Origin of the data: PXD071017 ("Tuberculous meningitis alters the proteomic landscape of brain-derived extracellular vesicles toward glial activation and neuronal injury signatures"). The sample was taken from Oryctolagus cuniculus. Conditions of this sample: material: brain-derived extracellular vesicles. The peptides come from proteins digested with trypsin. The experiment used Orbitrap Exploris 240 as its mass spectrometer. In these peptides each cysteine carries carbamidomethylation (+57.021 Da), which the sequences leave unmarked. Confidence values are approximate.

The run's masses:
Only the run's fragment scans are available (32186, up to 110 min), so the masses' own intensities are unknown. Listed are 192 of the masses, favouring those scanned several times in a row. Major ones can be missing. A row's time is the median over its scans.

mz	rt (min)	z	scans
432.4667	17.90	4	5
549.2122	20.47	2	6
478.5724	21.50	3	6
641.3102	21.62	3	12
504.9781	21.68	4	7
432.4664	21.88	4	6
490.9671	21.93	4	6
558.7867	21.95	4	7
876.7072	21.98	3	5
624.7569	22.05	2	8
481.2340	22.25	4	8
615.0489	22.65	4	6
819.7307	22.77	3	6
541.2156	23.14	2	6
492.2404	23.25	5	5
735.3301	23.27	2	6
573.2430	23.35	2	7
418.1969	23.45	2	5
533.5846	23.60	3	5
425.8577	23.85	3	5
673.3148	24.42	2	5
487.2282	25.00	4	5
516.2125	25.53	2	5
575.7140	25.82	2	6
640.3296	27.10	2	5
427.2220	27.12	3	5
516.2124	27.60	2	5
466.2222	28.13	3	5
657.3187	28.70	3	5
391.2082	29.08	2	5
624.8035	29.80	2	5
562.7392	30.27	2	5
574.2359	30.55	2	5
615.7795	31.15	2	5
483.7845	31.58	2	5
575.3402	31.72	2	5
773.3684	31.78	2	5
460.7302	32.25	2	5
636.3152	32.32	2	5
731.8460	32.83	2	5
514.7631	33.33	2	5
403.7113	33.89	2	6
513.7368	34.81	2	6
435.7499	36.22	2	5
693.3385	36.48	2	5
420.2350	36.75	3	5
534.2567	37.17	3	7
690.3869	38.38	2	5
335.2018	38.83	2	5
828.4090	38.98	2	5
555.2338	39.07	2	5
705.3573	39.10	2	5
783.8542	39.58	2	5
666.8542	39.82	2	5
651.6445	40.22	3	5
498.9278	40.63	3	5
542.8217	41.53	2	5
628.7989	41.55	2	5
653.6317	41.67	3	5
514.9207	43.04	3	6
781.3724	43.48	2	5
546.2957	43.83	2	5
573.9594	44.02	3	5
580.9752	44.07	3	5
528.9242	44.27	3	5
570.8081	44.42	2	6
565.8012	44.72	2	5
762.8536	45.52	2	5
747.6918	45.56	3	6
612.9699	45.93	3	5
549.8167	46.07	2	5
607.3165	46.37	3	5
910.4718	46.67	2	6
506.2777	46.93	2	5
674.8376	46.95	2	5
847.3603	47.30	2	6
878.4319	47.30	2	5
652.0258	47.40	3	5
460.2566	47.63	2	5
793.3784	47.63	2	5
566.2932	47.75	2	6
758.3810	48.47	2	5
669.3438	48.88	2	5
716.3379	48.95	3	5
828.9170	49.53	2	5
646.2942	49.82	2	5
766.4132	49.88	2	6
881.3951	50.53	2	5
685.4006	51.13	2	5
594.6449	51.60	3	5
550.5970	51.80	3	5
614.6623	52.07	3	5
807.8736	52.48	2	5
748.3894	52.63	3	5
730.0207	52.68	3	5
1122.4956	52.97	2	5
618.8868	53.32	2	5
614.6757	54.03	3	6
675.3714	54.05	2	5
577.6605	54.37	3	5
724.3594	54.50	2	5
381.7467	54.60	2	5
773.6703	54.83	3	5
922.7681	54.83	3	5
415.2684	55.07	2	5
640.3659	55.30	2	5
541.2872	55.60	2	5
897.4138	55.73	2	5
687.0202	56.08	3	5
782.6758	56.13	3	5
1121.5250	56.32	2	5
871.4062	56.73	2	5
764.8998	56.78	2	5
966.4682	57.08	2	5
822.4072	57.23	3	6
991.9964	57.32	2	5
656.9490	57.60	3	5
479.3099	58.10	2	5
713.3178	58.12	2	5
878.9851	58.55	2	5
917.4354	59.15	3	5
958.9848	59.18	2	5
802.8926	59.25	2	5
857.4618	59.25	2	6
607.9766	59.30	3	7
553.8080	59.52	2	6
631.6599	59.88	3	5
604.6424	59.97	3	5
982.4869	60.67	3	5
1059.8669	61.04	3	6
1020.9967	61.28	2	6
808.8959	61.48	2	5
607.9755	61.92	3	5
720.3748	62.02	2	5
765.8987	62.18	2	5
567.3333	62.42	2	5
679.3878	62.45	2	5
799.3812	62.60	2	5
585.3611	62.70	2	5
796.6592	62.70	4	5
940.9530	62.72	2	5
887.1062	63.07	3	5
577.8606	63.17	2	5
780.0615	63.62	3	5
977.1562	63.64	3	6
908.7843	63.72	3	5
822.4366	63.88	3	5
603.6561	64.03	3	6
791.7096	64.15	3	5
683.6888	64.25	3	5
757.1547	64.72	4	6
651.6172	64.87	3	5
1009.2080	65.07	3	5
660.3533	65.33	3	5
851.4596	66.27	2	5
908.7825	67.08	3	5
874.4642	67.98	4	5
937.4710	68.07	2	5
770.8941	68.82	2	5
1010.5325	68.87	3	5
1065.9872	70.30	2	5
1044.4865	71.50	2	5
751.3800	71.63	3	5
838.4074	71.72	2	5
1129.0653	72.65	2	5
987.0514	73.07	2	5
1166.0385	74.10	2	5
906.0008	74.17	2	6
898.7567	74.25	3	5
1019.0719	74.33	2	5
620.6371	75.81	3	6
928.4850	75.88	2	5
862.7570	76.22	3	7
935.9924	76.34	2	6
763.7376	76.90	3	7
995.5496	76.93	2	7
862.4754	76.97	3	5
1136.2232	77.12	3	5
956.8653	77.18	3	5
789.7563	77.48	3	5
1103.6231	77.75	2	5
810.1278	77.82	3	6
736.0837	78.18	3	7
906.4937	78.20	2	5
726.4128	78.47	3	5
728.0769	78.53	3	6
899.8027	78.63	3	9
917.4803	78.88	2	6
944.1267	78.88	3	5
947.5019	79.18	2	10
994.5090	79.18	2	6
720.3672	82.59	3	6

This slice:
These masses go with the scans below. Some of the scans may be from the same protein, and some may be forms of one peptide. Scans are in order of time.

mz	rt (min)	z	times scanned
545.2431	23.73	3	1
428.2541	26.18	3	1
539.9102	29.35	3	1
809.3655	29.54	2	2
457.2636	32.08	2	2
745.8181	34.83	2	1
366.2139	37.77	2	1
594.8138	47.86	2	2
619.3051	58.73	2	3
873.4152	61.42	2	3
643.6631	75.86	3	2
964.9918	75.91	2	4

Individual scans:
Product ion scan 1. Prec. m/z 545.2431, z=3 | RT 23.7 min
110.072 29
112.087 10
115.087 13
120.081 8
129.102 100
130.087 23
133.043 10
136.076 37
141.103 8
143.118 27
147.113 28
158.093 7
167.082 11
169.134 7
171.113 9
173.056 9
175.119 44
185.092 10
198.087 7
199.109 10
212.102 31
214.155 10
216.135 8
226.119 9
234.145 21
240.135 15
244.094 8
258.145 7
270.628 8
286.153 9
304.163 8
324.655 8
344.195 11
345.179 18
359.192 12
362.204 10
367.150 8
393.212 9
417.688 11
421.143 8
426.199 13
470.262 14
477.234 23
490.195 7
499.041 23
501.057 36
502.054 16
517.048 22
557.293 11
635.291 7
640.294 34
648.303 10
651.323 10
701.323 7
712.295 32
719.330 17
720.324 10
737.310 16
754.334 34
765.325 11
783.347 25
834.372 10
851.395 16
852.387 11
Candidate: KYTM(+15.99)GDAPNYDQSK
Est. probability: 0.99
Source protein: Glutathione S-transferase Mu 1 (P46409)
Marked peaks: 129.10 -> y1-H2O | 130.09 -> y1-NH3 | 136.08 -> imm(Y) | 147.11 -> y1 | 216.14 -> y2-H2O | 234.15 -> y2 | 244.09 -> int(GDA) | 270.63 -> b4²⁺ | 344.20 -> y3-H2O | 345.18 -> y3-NH3 | 362.20 -> y3 | 393.21 -> b3 | 417.69 -> y7-NH3²⁺ | 426.20 -> y7²⁺ | 477.23 -> y4 | 490.20 -> int(PNYD) | 640.29 -> y5 | 648.30 -> b6-CH4SO | 712.30 -> b6 | 737.31 -> y6-NH3 | 754.33 -> y6 | 765.33 -> b7-H2O | 783.35 -> b7 | 834.37 -> y7-NH3 | 851.40 -> y7

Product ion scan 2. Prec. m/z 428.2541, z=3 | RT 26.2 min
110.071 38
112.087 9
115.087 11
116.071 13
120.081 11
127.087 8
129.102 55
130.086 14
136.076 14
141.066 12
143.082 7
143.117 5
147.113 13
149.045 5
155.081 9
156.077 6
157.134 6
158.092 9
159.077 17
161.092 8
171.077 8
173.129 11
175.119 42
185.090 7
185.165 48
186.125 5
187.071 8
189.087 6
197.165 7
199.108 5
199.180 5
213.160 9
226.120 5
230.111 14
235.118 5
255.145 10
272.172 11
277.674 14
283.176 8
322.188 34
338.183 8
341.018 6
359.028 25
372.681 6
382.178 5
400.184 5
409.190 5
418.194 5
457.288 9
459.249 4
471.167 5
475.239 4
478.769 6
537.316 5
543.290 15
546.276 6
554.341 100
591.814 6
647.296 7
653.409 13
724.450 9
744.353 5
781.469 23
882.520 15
Candidate: LVSTTGAVPGKPR
Est. probability: 0.99
Source protein: Receptor-type tyrosine-protein phosphatase delta (PTPRD, A0A5F9CFG8)
Marked peaks: 112.09 -> imm(R-NH3) | 158.09 -> y1-NH3 | 175.12 -> y1 | 185.17 -> a2 | 213.16 -> b2 | 255.15 -> y2-NH3 | 272.17 -> y2 | 277.67 -> y5²⁺ | 283.18 -> int(PGK) | 457.29 -> y4 | 537.32 -> y5-NH3 | 554.34 -> y5 | 653.41 -> y6 | 724.45 -> y7 | 781.47 -> y8 | 882.52 -> y9

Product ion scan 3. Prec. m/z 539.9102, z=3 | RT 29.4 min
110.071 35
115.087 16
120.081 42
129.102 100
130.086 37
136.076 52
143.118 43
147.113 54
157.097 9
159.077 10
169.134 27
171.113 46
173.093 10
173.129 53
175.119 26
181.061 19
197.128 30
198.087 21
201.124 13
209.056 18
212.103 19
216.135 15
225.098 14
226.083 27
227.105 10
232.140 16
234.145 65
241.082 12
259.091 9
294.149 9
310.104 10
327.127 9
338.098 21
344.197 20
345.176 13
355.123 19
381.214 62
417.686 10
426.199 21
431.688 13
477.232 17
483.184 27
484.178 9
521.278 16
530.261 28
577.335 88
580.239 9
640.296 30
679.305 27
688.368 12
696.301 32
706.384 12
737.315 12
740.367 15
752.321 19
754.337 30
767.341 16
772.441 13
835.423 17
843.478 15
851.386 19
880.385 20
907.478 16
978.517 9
Compared with scan 1, the neutral mass is about 16.00 Da lighter. Recurring here: that scan's y1, y2, y4, y5, y6, y7 and y7²⁺. Shifted by that mass: that scan's b6 to 696.30, b7 to 767.34.
Candidate: KYTMGDAPNYDQSK
Est. probability: 0.99
Source protein: Glutathione S-transferase Mu 1 (P46409)
Marked peaks: 129.10 -> y1-H2O | 130.09 -> y1-NH3 | 136.08 -> imm(Y) | 147.11 -> y1 | 173.09 -> y3-NH3²⁺ | 216.14 -> y2-H2O | 234.15 -> y2 | 344.20 -> y3-H2O | 345.18 -> y3-NH3 | 417.69 -> y7-NH3²⁺ | 426.20 -> y7²⁺ | 477.23 -> y4 | 640.30 -> y5 | 696.30 -> b6 | 737.32 -> y6-NH3 | 754.34 -> y6 | 767.34 -> b7 | 851.39 -> y7

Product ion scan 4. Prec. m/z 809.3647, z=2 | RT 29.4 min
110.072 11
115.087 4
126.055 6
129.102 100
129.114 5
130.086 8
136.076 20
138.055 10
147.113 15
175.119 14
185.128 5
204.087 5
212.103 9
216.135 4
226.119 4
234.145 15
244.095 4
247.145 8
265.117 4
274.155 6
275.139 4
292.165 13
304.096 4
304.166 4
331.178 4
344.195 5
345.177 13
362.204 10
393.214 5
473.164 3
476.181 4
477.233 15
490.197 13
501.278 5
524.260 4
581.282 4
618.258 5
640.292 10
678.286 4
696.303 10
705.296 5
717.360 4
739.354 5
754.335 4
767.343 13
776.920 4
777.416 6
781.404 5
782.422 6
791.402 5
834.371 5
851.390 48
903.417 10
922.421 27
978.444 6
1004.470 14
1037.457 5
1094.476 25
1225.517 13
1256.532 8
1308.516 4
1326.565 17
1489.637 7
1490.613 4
Same neutral mass as scan 3, in a different charge state and at about the same time. Shared peaks include scan 3's b6, b7, y1, y2, y4, y5, y6 and y7.
Candidate: KYTMGDAPNYDQSK
Est. probability: 0.99
Source protein: Glutathione S-transferase Mu 1 (P46409)
Marked peaks: 129.10 -> y1-H2O | 130.09 -> y1-NH3 | 136.08 -> imm(Y) | 147.11 -> y1 | 212.10 -> int(PN) | 216.14 -> y2-H2O | 234.15 -> y2 | 244.10 -> int(DQ) | 265.12 -> int(YT) | 274.16 -> b2-H2O | 275.14 -> b2-NH3 | 292.17 -> b2 | 304.10 -> int(MGD) | 344.20 -> y3-H2O | 345.18 -> y3-NH3 | 362.20 -> y3 | 393.21 -> b3 | 477.23 -> y4 | 490.20 -> int(PNYD) | 524.26 -> b4 | 581.28 -> b5 | 640.29 -> y5 | 678.29 -> b6-H2O | 696.30 -> b6 | 754.34 -> y6 | 767.34 -> b7 | 834.37 -> y7-NH3 | 851.39 -> y7 | 922.42 -> y8 | 978.44 -> b9 | 1037.46 -> y9 | 1094.48 -> y10 | 1225.52 -> y11 | 1256.53 -> b11 | 1326.57 -> y12 | 1489.64 -> y13

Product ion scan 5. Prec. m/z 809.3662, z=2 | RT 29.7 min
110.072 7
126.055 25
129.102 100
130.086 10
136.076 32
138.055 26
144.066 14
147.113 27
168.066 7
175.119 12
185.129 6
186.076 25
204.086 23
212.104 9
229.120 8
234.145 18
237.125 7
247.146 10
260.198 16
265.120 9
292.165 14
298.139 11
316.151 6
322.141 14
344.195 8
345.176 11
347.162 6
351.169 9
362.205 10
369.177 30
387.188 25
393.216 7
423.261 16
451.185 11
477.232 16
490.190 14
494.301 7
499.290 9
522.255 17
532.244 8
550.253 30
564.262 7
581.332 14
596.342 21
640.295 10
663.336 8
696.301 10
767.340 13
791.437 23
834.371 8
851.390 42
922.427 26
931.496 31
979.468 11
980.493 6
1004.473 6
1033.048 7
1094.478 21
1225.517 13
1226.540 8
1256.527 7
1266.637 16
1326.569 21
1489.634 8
The same precursor as scan 4 and at about the same time. The peaks in common include scan 4's y4, y5, y7, y8, y10, y11, y12 and y13.
Candidate: KYTMGDAPNYDQSK
Est. probability: 0.99
Source protein: Glutathione S-transferase Mu 1 (P46409)
Marked peaks: 129.10 -> y1-H2O | 130.09 -> y1-NH3 | 136.08 -> imm(Y) | 147.11 -> y1 | 234.15 -> y2 | 292.17 -> b2 | 344.20 -> y3-H2O | 345.18 -> y3-NH3 | 362.21 -> y3 | 393.22 -> b3 | 477.23 -> y4 | 490.19 -> int(PNYD) | 640.30 -> y5 | 696.30 -> b6 | 767.34 -> b7 | 834.37 -> y7-NH3 | 851.39 -> y7 | 922.43 -> y8 | 1094.48 -> y10 | 1225.52 -> y11 | 1256.53 -> b11 | 1326.57 -> y12 | 1489.63 -> y13

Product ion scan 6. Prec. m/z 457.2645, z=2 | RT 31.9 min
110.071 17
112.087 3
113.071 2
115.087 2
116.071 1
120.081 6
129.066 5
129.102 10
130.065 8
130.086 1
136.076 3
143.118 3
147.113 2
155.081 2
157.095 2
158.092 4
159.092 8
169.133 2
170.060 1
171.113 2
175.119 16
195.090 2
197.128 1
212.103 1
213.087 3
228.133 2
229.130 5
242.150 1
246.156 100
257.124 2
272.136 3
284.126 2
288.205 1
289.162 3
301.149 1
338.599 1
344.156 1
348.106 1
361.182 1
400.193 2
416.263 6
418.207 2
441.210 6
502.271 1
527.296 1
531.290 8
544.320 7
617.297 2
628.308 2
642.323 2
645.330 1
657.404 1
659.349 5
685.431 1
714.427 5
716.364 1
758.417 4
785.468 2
Candidate: GAAGIQGLAR
Est. probability: 0.99
Source protein: Calcyphosin (CAPS, P41150)
Marked peaks: 112.09 -> imm(R-NH3) | 129.07 -> b2 | 143.12 -> int(GI-CO) | 158.09 -> y1-NH3 | 171.11 -> int(GI) | 175.12 -> y1 | 229.13 -> y2-NH3 | 242.15 -> int(IQ) | 246.16 -> y2 | 257.12 -> b4 | 416.26 -> y4 | 527.30 -> y5-NH3 | 544.32 -> y5 | 657.40 -> y6 | 714.43 -> y7 | 785.47 -> y8

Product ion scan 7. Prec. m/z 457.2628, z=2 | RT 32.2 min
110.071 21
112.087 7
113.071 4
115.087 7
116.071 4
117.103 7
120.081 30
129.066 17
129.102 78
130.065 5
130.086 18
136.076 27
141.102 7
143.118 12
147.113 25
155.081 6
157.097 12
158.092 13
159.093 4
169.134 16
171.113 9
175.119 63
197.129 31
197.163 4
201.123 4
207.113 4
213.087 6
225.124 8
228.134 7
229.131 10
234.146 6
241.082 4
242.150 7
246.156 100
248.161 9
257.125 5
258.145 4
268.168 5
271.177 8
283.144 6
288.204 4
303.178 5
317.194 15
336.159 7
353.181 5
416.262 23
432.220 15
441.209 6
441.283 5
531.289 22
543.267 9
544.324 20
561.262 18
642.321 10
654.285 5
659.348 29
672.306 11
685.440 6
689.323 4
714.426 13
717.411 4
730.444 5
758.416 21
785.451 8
The same precursor as scan 6 and at about the same time. Recurring here: scan 6's b2, b4, y1, y2, y4, y5 and y7.
Candidate: GAAGIQGLAR
Est. probability: 0.99
Source protein: Calcyphosin (CAPS, P41150)
Marked peaks: 112.09 -> imm(R-NH3) | 129.07 -> b2 | 158.09 -> y1-NH3 | 175.12 -> y1 | 229.13 -> y2-NH3 | 242.15 -> int(AGI) | 246.16 -> y2 | 257.13 -> b4 | 416.26 -> y4 | 544.32 -> y5 | 714.43 -> y7

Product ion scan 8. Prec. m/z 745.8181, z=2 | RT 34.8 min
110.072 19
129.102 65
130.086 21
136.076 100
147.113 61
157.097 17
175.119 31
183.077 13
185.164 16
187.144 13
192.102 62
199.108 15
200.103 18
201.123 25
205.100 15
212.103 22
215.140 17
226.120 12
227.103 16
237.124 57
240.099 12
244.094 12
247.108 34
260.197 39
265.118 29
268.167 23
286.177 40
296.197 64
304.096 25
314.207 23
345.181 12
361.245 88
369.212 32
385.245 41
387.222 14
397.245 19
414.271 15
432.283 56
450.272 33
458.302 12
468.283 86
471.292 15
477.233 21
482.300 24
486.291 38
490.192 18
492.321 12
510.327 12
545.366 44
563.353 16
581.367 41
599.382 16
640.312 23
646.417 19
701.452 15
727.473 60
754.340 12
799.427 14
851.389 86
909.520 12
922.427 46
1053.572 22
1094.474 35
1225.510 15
Candidate: YTMGDAPNYDQSK with an M+1 precursor
Est. probability: 0.99
Source protein: Glutathione S-transferase Mu 1 (P46409)
Marked peaks: 129.10 -> y1-H2O | 130.09 -> y1-NH3 | 136.08 -> imm(Y) | 147.11 -> y1 | 237.12 -> a2 | 244.09 -> int(GDA) | 247.11 -> b2-H2O | 265.12 -> b2 | 304.10 -> int(MGD) | 345.18 -> y3-NH3 | 477.23 -> y4 | 490.19 -> int(PNYD) | 754.34 -> y6 | 851.39 -> y7 | 922.43 -> y8 | 1094.47 -> y10 | 1225.51 -> y11

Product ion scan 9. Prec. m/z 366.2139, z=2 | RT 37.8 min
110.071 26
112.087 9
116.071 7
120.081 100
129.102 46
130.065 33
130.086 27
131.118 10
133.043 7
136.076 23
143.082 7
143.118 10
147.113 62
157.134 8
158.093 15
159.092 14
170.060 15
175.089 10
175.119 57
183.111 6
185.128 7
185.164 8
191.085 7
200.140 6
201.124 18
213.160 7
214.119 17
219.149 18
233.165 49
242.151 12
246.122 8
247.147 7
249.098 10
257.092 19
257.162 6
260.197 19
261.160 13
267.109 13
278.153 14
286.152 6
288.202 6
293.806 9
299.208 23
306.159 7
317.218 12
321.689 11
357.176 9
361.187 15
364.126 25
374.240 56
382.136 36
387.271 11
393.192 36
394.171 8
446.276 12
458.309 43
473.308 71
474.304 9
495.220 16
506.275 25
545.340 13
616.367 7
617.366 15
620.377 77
Candidate: AAMAVLR
Est. probability: 0.90
Source protein: Heme oxygenase 2 (HMOX2, P43242)
Marked peaks: 112.09 -> imm(R-NH3) | 143.08 -> b2 | 158.09 -> y1-NH3 | 175.12 -> y1 | 288.20 -> y2 | 387.27 -> y3 | 458.31 -> y4
Looks chimeric with: EHDLVLSMR (3+, m/z 367.19): 267.11 -> b2 | 306.16 -> y2 | 382.14 -> b3 | 393.19 -> y3 | 495.22 -> b4 | 506.28 -> y4

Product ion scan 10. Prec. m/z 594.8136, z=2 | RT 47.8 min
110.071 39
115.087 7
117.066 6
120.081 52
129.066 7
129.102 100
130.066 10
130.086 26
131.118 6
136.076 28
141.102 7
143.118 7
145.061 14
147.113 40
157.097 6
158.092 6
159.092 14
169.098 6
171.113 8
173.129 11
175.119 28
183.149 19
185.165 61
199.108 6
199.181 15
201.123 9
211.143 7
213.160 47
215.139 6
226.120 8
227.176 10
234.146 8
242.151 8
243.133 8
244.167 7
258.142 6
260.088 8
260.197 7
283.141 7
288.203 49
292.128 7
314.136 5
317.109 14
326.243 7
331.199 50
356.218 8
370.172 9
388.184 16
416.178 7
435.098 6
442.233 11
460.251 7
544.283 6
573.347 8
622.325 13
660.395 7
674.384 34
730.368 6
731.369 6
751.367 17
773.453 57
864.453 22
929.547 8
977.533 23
Candidate: SGDGVVTLGDLR
Est. probability: 0.99
Source protein: Calcyphosin (CAPS, P41150)
Marked peaks: 117.07 -> a2 | 145.06 -> b2 | 158.09 -> y1-NH3 | 175.12 -> y1 | 260.09 -> b3 | 288.20 -> y2 | 317.11 -> b4 | 388.18 -> a5 | 416.18 -> b5 | 460.25 -> y4 | 674.38 -> y6 | 773.45 -> y7 | 929.55 -> y9
Looks chimeric with: IVILEYQPSK (2+, m/z 595.35): 147.11 -> y1 | 213.16 -> b2 | 234.15 -> y2 | 326.24 -> b3 | 331.20 -> y3 | 622.33 -> y5 | 751.37 -> y6 | 864.45 -> y7 | 977.53 -> y8

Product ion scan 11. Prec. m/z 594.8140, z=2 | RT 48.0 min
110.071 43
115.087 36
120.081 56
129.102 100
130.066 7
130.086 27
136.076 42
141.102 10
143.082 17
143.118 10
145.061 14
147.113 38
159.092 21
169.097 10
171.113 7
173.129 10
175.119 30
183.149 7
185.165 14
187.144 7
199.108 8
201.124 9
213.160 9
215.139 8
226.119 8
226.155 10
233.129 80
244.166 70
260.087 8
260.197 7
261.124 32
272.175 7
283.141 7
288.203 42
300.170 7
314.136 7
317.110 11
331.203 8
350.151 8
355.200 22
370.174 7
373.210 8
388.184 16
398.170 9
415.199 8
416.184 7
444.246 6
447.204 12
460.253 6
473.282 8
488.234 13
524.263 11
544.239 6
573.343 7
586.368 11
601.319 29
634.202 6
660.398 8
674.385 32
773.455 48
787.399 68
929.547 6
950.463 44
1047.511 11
The same precursor as scan 10 and at about the same time. The peaks in common include scan 10's b4, b5, y1, y2, y4, y6, y7 and y9.
Candidate: SGDGVVTLGDLR
Est. probability: 0.99
Source protein: Calcyphosin (CAPS, P41150)
Marked peaks: 145.06 -> b2 | 175.12 -> y1 | 260.09 -> b3 | 288.20 -> y2 | 317.11 -> b4 | 388.18 -> a5 | 398.17 -> b5-H2O | 416.18 -> b5 | 460.25 -> y4 | 573.34 -> y5 | 674.39 -> y6 | 773.46 -> y7 | 929.55 -> y9
Looks chimeric with: AAPYWLDEPK (2+, m/z 595.30): 143.08 -> b2 | 147.11 -> y1 | 244.17 -> y2 | 373.21 -> y3 | 488.23 -> y4 | 601.32 -> y5 | 787.40 -> y6 | 950.46 -> y7 | 1047.51 -> y8

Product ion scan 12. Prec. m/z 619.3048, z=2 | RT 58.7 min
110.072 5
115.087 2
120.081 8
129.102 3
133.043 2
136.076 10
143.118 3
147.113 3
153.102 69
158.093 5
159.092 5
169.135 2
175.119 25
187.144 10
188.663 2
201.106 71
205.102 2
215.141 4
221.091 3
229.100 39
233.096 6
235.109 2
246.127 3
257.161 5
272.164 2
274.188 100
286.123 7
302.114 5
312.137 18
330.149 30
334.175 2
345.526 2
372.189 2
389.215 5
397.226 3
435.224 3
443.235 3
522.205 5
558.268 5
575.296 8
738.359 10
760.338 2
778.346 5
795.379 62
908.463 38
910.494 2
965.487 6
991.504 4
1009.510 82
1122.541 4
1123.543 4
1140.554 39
Candidate: PMTLGYWDVR
Est. probability: 0.99
Source protein: Glutathione S-transferase Mu 1 (P46409)
Marked peaks: 136.08 -> imm(Y) | 158.09 -> y1-NH3 | 159.09 -> imm(W) | 175.12 -> y1 | 187.14 -> int(TL-CO) | 201.11 -> a2 | 205.10 -> int(MT-CO) | 215.14 -> int(TL) | 221.09 -> int(GY) | 229.10 -> b2 | 233.10 -> int(MT) | 257.16 -> y2-NH3 | 274.19 -> y2 | 302.11 -> int(WD) | 312.14 -> b3-H2O | 330.15 -> b3 | 334.18 -> int(LGY) | 372.19 -> y3-NH3 | 389.22 -> y3 | 435.22 -> int(TLGY) | 443.24 -> b4 | 558.27 -> y4-NH3 | 575.30 -> y4 | 738.36 -> y5 | 778.35 -> y6-NH3 | 795.38 -> y6 | 908.46 -> y7 | 991.50 -> y8-H2O | 1009.51 -> y8 | 1122.54 -> y9-H2O | 1123.54 -> y9-H2O M+1 | 1140.55 -> y9

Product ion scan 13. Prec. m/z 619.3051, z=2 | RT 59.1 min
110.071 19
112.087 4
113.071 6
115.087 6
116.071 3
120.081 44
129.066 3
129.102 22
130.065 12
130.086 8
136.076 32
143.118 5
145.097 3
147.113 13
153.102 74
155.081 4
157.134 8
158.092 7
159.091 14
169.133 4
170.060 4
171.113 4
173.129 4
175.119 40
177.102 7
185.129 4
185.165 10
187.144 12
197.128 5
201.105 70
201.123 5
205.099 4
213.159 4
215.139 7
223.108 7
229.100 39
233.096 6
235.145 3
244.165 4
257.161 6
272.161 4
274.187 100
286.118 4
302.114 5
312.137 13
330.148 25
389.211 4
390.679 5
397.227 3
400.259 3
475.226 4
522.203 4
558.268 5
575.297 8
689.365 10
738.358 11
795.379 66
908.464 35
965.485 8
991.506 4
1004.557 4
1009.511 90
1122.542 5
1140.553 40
The same precursor as scan 12 and at about the same time. The peaks in common include scan 12's y2, y3, y4, y5, y6, y7, y8 and y9.
Candidate: PMTLGYWDVR
Est. probability: 0.99
Source protein: Glutathione S-transferase Mu 1 (P46409)
Marked peaks: 112.09 -> imm(R-NH3) | 136.08 -> imm(Y) | 143.12 -> int(LG-CO) | 158.09 -> y1-NH3 | 159.09 -> imm(W) | 171.11 -> int(LG) | 175.12 -> y1 | 187.14 -> int(TL-CO) | 197.13 -> int(TL-H2O) | 201.11 -> a2 | 205.10 -> int(MT-CO) | 215.14 -> int(TL) | 229.10 -> b2 | 233.10 -> int(MT) | 257.16 -> y2-NH3 | 272.16 -> int(TLG) | 274.19 -> y2 | 302.11 -> int(WD) | 312.14 -> b3-H2O | 330.15 -> b3 | 389.21 -> y3 | 522.20 -> int(GYWD) | 558.27 -> y4-NH3 | 575.30 -> y4 | 738.36 -> y5 | 795.38 -> y6 | 908.46 -> y7 | 991.51 -> y8-H2O | 1009.51 -> y8 | 1122.54 -> y9-H2O | 1140.55 -> y9

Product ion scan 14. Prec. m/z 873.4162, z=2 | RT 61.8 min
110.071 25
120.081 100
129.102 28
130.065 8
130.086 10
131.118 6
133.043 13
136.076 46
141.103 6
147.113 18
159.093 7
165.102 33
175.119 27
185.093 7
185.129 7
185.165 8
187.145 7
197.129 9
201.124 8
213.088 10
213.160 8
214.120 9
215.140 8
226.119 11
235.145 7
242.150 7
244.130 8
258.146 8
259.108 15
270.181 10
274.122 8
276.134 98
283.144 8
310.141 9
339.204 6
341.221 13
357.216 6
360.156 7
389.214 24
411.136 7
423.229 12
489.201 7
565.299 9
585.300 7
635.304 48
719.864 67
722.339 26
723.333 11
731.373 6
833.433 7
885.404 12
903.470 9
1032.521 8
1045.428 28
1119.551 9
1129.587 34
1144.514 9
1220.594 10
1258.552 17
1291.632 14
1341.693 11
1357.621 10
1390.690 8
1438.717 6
Candidate: FQLVNVCYSPDFEK
Est. probability: 0.99
Source protein: Glutathione S-transferase Mu 1 (P46409)
Marked peaks: 120.08 -> imm(F) | 129.10 -> y1-H2O | 130.09 -> y1-NH3 | 133.04 -> imm(C(cam)) | 136.08 -> imm(Y) | 147.11 -> y1 | 185.09 -> int(SP) | 185.17 -> int(LV-CO) | 213.09 -> int(PD) | 213.16 -> int(LV) | 214.12 -> int(VN) | 242.15 -> int(QL) | 258.15 -> y2-H2O | 259.11 -> b2-NH3 | 276.13 -> b2 | 341.22 -> int(QLV) | 360.16 -> int(PDF) | 389.21 -> b3 | 411.14 -> int(CYS) | 423.23 -> y3 | 489.20 -> int(PDFE) | 585.30 -> b5-NH3 | 635.30 -> y5 | 722.34 -> y6 | 885.40 -> y7 | 1045.43 -> y8 | 1144.51 -> y9 | 1258.55 -> y10 | 1357.62 -> y11

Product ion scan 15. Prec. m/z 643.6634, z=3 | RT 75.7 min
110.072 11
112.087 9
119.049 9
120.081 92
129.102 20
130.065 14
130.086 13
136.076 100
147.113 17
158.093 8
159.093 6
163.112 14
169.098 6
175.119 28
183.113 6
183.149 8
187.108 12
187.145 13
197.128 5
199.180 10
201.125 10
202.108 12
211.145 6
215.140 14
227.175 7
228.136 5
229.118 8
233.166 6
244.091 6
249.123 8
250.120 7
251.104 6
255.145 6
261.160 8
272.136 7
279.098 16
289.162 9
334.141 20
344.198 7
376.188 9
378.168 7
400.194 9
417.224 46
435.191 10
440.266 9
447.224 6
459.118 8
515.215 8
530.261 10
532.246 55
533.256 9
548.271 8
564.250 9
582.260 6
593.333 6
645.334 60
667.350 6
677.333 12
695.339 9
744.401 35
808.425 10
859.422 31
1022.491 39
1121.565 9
Candidate: ITFADFLVYDVLDQNR
Est. probability: 0.99
Source protein: Glutathione S-transferase Mu 1 (P46409)
Marked peaks: 112.09 -> imm(R-NH3) | 120.08 -> imm(F) | 136.08 -> imm(Y) | 158.09 -> y1-NH3 | 175.12 -> y1 | 187.15 -> a2 | 197.13 -> b2-H2O | 201.13 -> int(LD-CO) | 215.14 -> b2 | 229.12 -> int(LD) | 233.17 -> int(FL-CO) | 244.09 -> int(DQ) | 249.12 -> int(TF) | 251.10 -> int(YD-CO) | 261.16 -> int(FL) | 272.14 -> y2-NH3 | 279.10 -> int(YD) | 289.16 -> y2 | 334.14 -> int(FAD) | 344.20 -> b3-H2O | 376.19 -> int(DFL) | 378.17 -> int(VYD) | 400.19 -> y3-NH3 | 417.22 -> y3 | 435.19 -> int(TFAD) | 447.22 -> int(ADFL) | 515.22 -> y4-NH3 | 530.26 -> b5-H2O | 532.25 -> y4 | 548.27 -> b5 | 645.33 -> y5 | 667.35 -> a6 | 677.33 -> b6-H2O | 695.34 -> b6 | 744.40 -> y6 | 808.43 -> b7 | 859.42 -> y7 | 1022.49 -> y8 | 1121.57 -> y9

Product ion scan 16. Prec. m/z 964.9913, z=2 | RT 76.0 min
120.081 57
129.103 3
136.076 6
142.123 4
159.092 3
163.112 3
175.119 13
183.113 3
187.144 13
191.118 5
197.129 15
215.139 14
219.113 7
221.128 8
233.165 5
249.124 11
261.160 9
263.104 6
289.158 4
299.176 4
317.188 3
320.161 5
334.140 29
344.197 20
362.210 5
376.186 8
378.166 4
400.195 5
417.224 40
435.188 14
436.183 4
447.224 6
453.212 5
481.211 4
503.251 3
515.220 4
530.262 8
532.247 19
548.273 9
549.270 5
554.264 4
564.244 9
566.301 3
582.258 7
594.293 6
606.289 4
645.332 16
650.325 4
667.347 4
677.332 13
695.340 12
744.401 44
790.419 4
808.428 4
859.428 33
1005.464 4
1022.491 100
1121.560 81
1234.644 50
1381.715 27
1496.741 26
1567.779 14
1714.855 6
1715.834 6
Same neutral mass as scan 15, in a different charge state and at about the same time. Shared peaks include that scan's y1, y3, y4, y5, y6, y7, y8 and y9.
Candidate: ITFADFLVYDVLDQNR
Est. probability: 0.99
Source protein: Glutathione S-transferase Mu 1 (P46409)
Marked peaks: 120.08 -> imm(F) | 136.08 -> imm(Y) | 175.12 -> y1 | 187.14 -> a2 | 191.12 -> int(FA-CO) | 197.13 -> b2-H2O | 215.14 -> b2 | 219.11 -> int(FA) | 221.13 -> int(TF-CO) | 233.17 -> int(FL-CO) | 249.12 -> int(TF) | 261.16 -> int(FL) | 263.10 -> int(DF) | 320.16 -> int(TFA) | 334.14 -> int(FAD) | 344.20 -> b3-H2O | 362.21 -> b3 | 376.19 -> int(DFL) | 378.17 -> int(VYD) | 400.20 -> y3-NH3 | 417.22 -> y3 | 435.19 -> int(TFAD) | 447.22 -> int(ADFL) | 481.21 -> int(FADF) | 515.22 -> y4-NH3 | 530.26 -> b5-H2O | 532.25 -> y4 | 548.27 -> b5 | 645.33 -> y5 | 667.35 -> a6 | 677.33 -> b6-H2O | 695.34 -> b6 | 744.40 -> y6 | 790.42 -> b7-H2O | 808.43 -> b7 | 859.43 -> y7 | 1005.46 -> y8-NH3 | 1022.49 -> y8 | 1121.56 -> y9 | 1234.64 -> y10 | 1381.72 -> y11 | 1496.74 -> y12 | 1567.78 -> y13 | 1714.86 -> y14

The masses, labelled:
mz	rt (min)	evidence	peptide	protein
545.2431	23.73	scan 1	KYTM(+15.99)GDAPNYDQSK	Glutathione S-transferase Mu 1 (P46409)
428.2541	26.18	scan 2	LVSTTGAVPGKPR	PTPRD
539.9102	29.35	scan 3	KYTMGDAPNYDQSK	Glutathione S-transferase Mu 1 (P46409)
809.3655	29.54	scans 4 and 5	KYTMGDAPNYDQSK	Glutathione S-transferase Mu 1 (P46409)
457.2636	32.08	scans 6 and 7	GAAGIQGLAR	CAPS
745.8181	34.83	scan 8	YTMGDAPNYDQSK with an M+1 precursor	Glutathione S-transferase Mu 1 (P46409)
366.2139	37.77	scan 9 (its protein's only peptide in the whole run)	AAMAVLR	HMOX2 (rests on one peptide)
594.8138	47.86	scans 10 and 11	SGDGVVTLGDLR	CAPS
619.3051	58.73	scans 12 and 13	PMTLGYWDVR	Glutathione S-transferase Mu 1 (P46409)
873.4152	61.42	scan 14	FQLVNVCYSPDFEK	Glutathione S-transferase Mu 1 (P46409)
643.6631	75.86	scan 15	ITFADFLVYDVLDQNR	Glutathione S-transferase Mu 1 (P46409)
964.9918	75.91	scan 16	ITFADFLVYDVLDQNR	Glutathione S-transferase Mu 1 (P46409)

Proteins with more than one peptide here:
- Scans 1, 3, 4, 5, 8, 12, 13, 14, 15 and 16: 5 peptides of Glutathione S-transferase Mu 1 (P46409). These scans cover residues 2-11, 32-45, 109-122 and 153-168 of its 218 residues.
- Scans 6, 7, 10 and 11: 2 peptides of Calcyphosin (CAPS, P41150). These scans cover residues 19-28 and 108-119 of its 189 residues.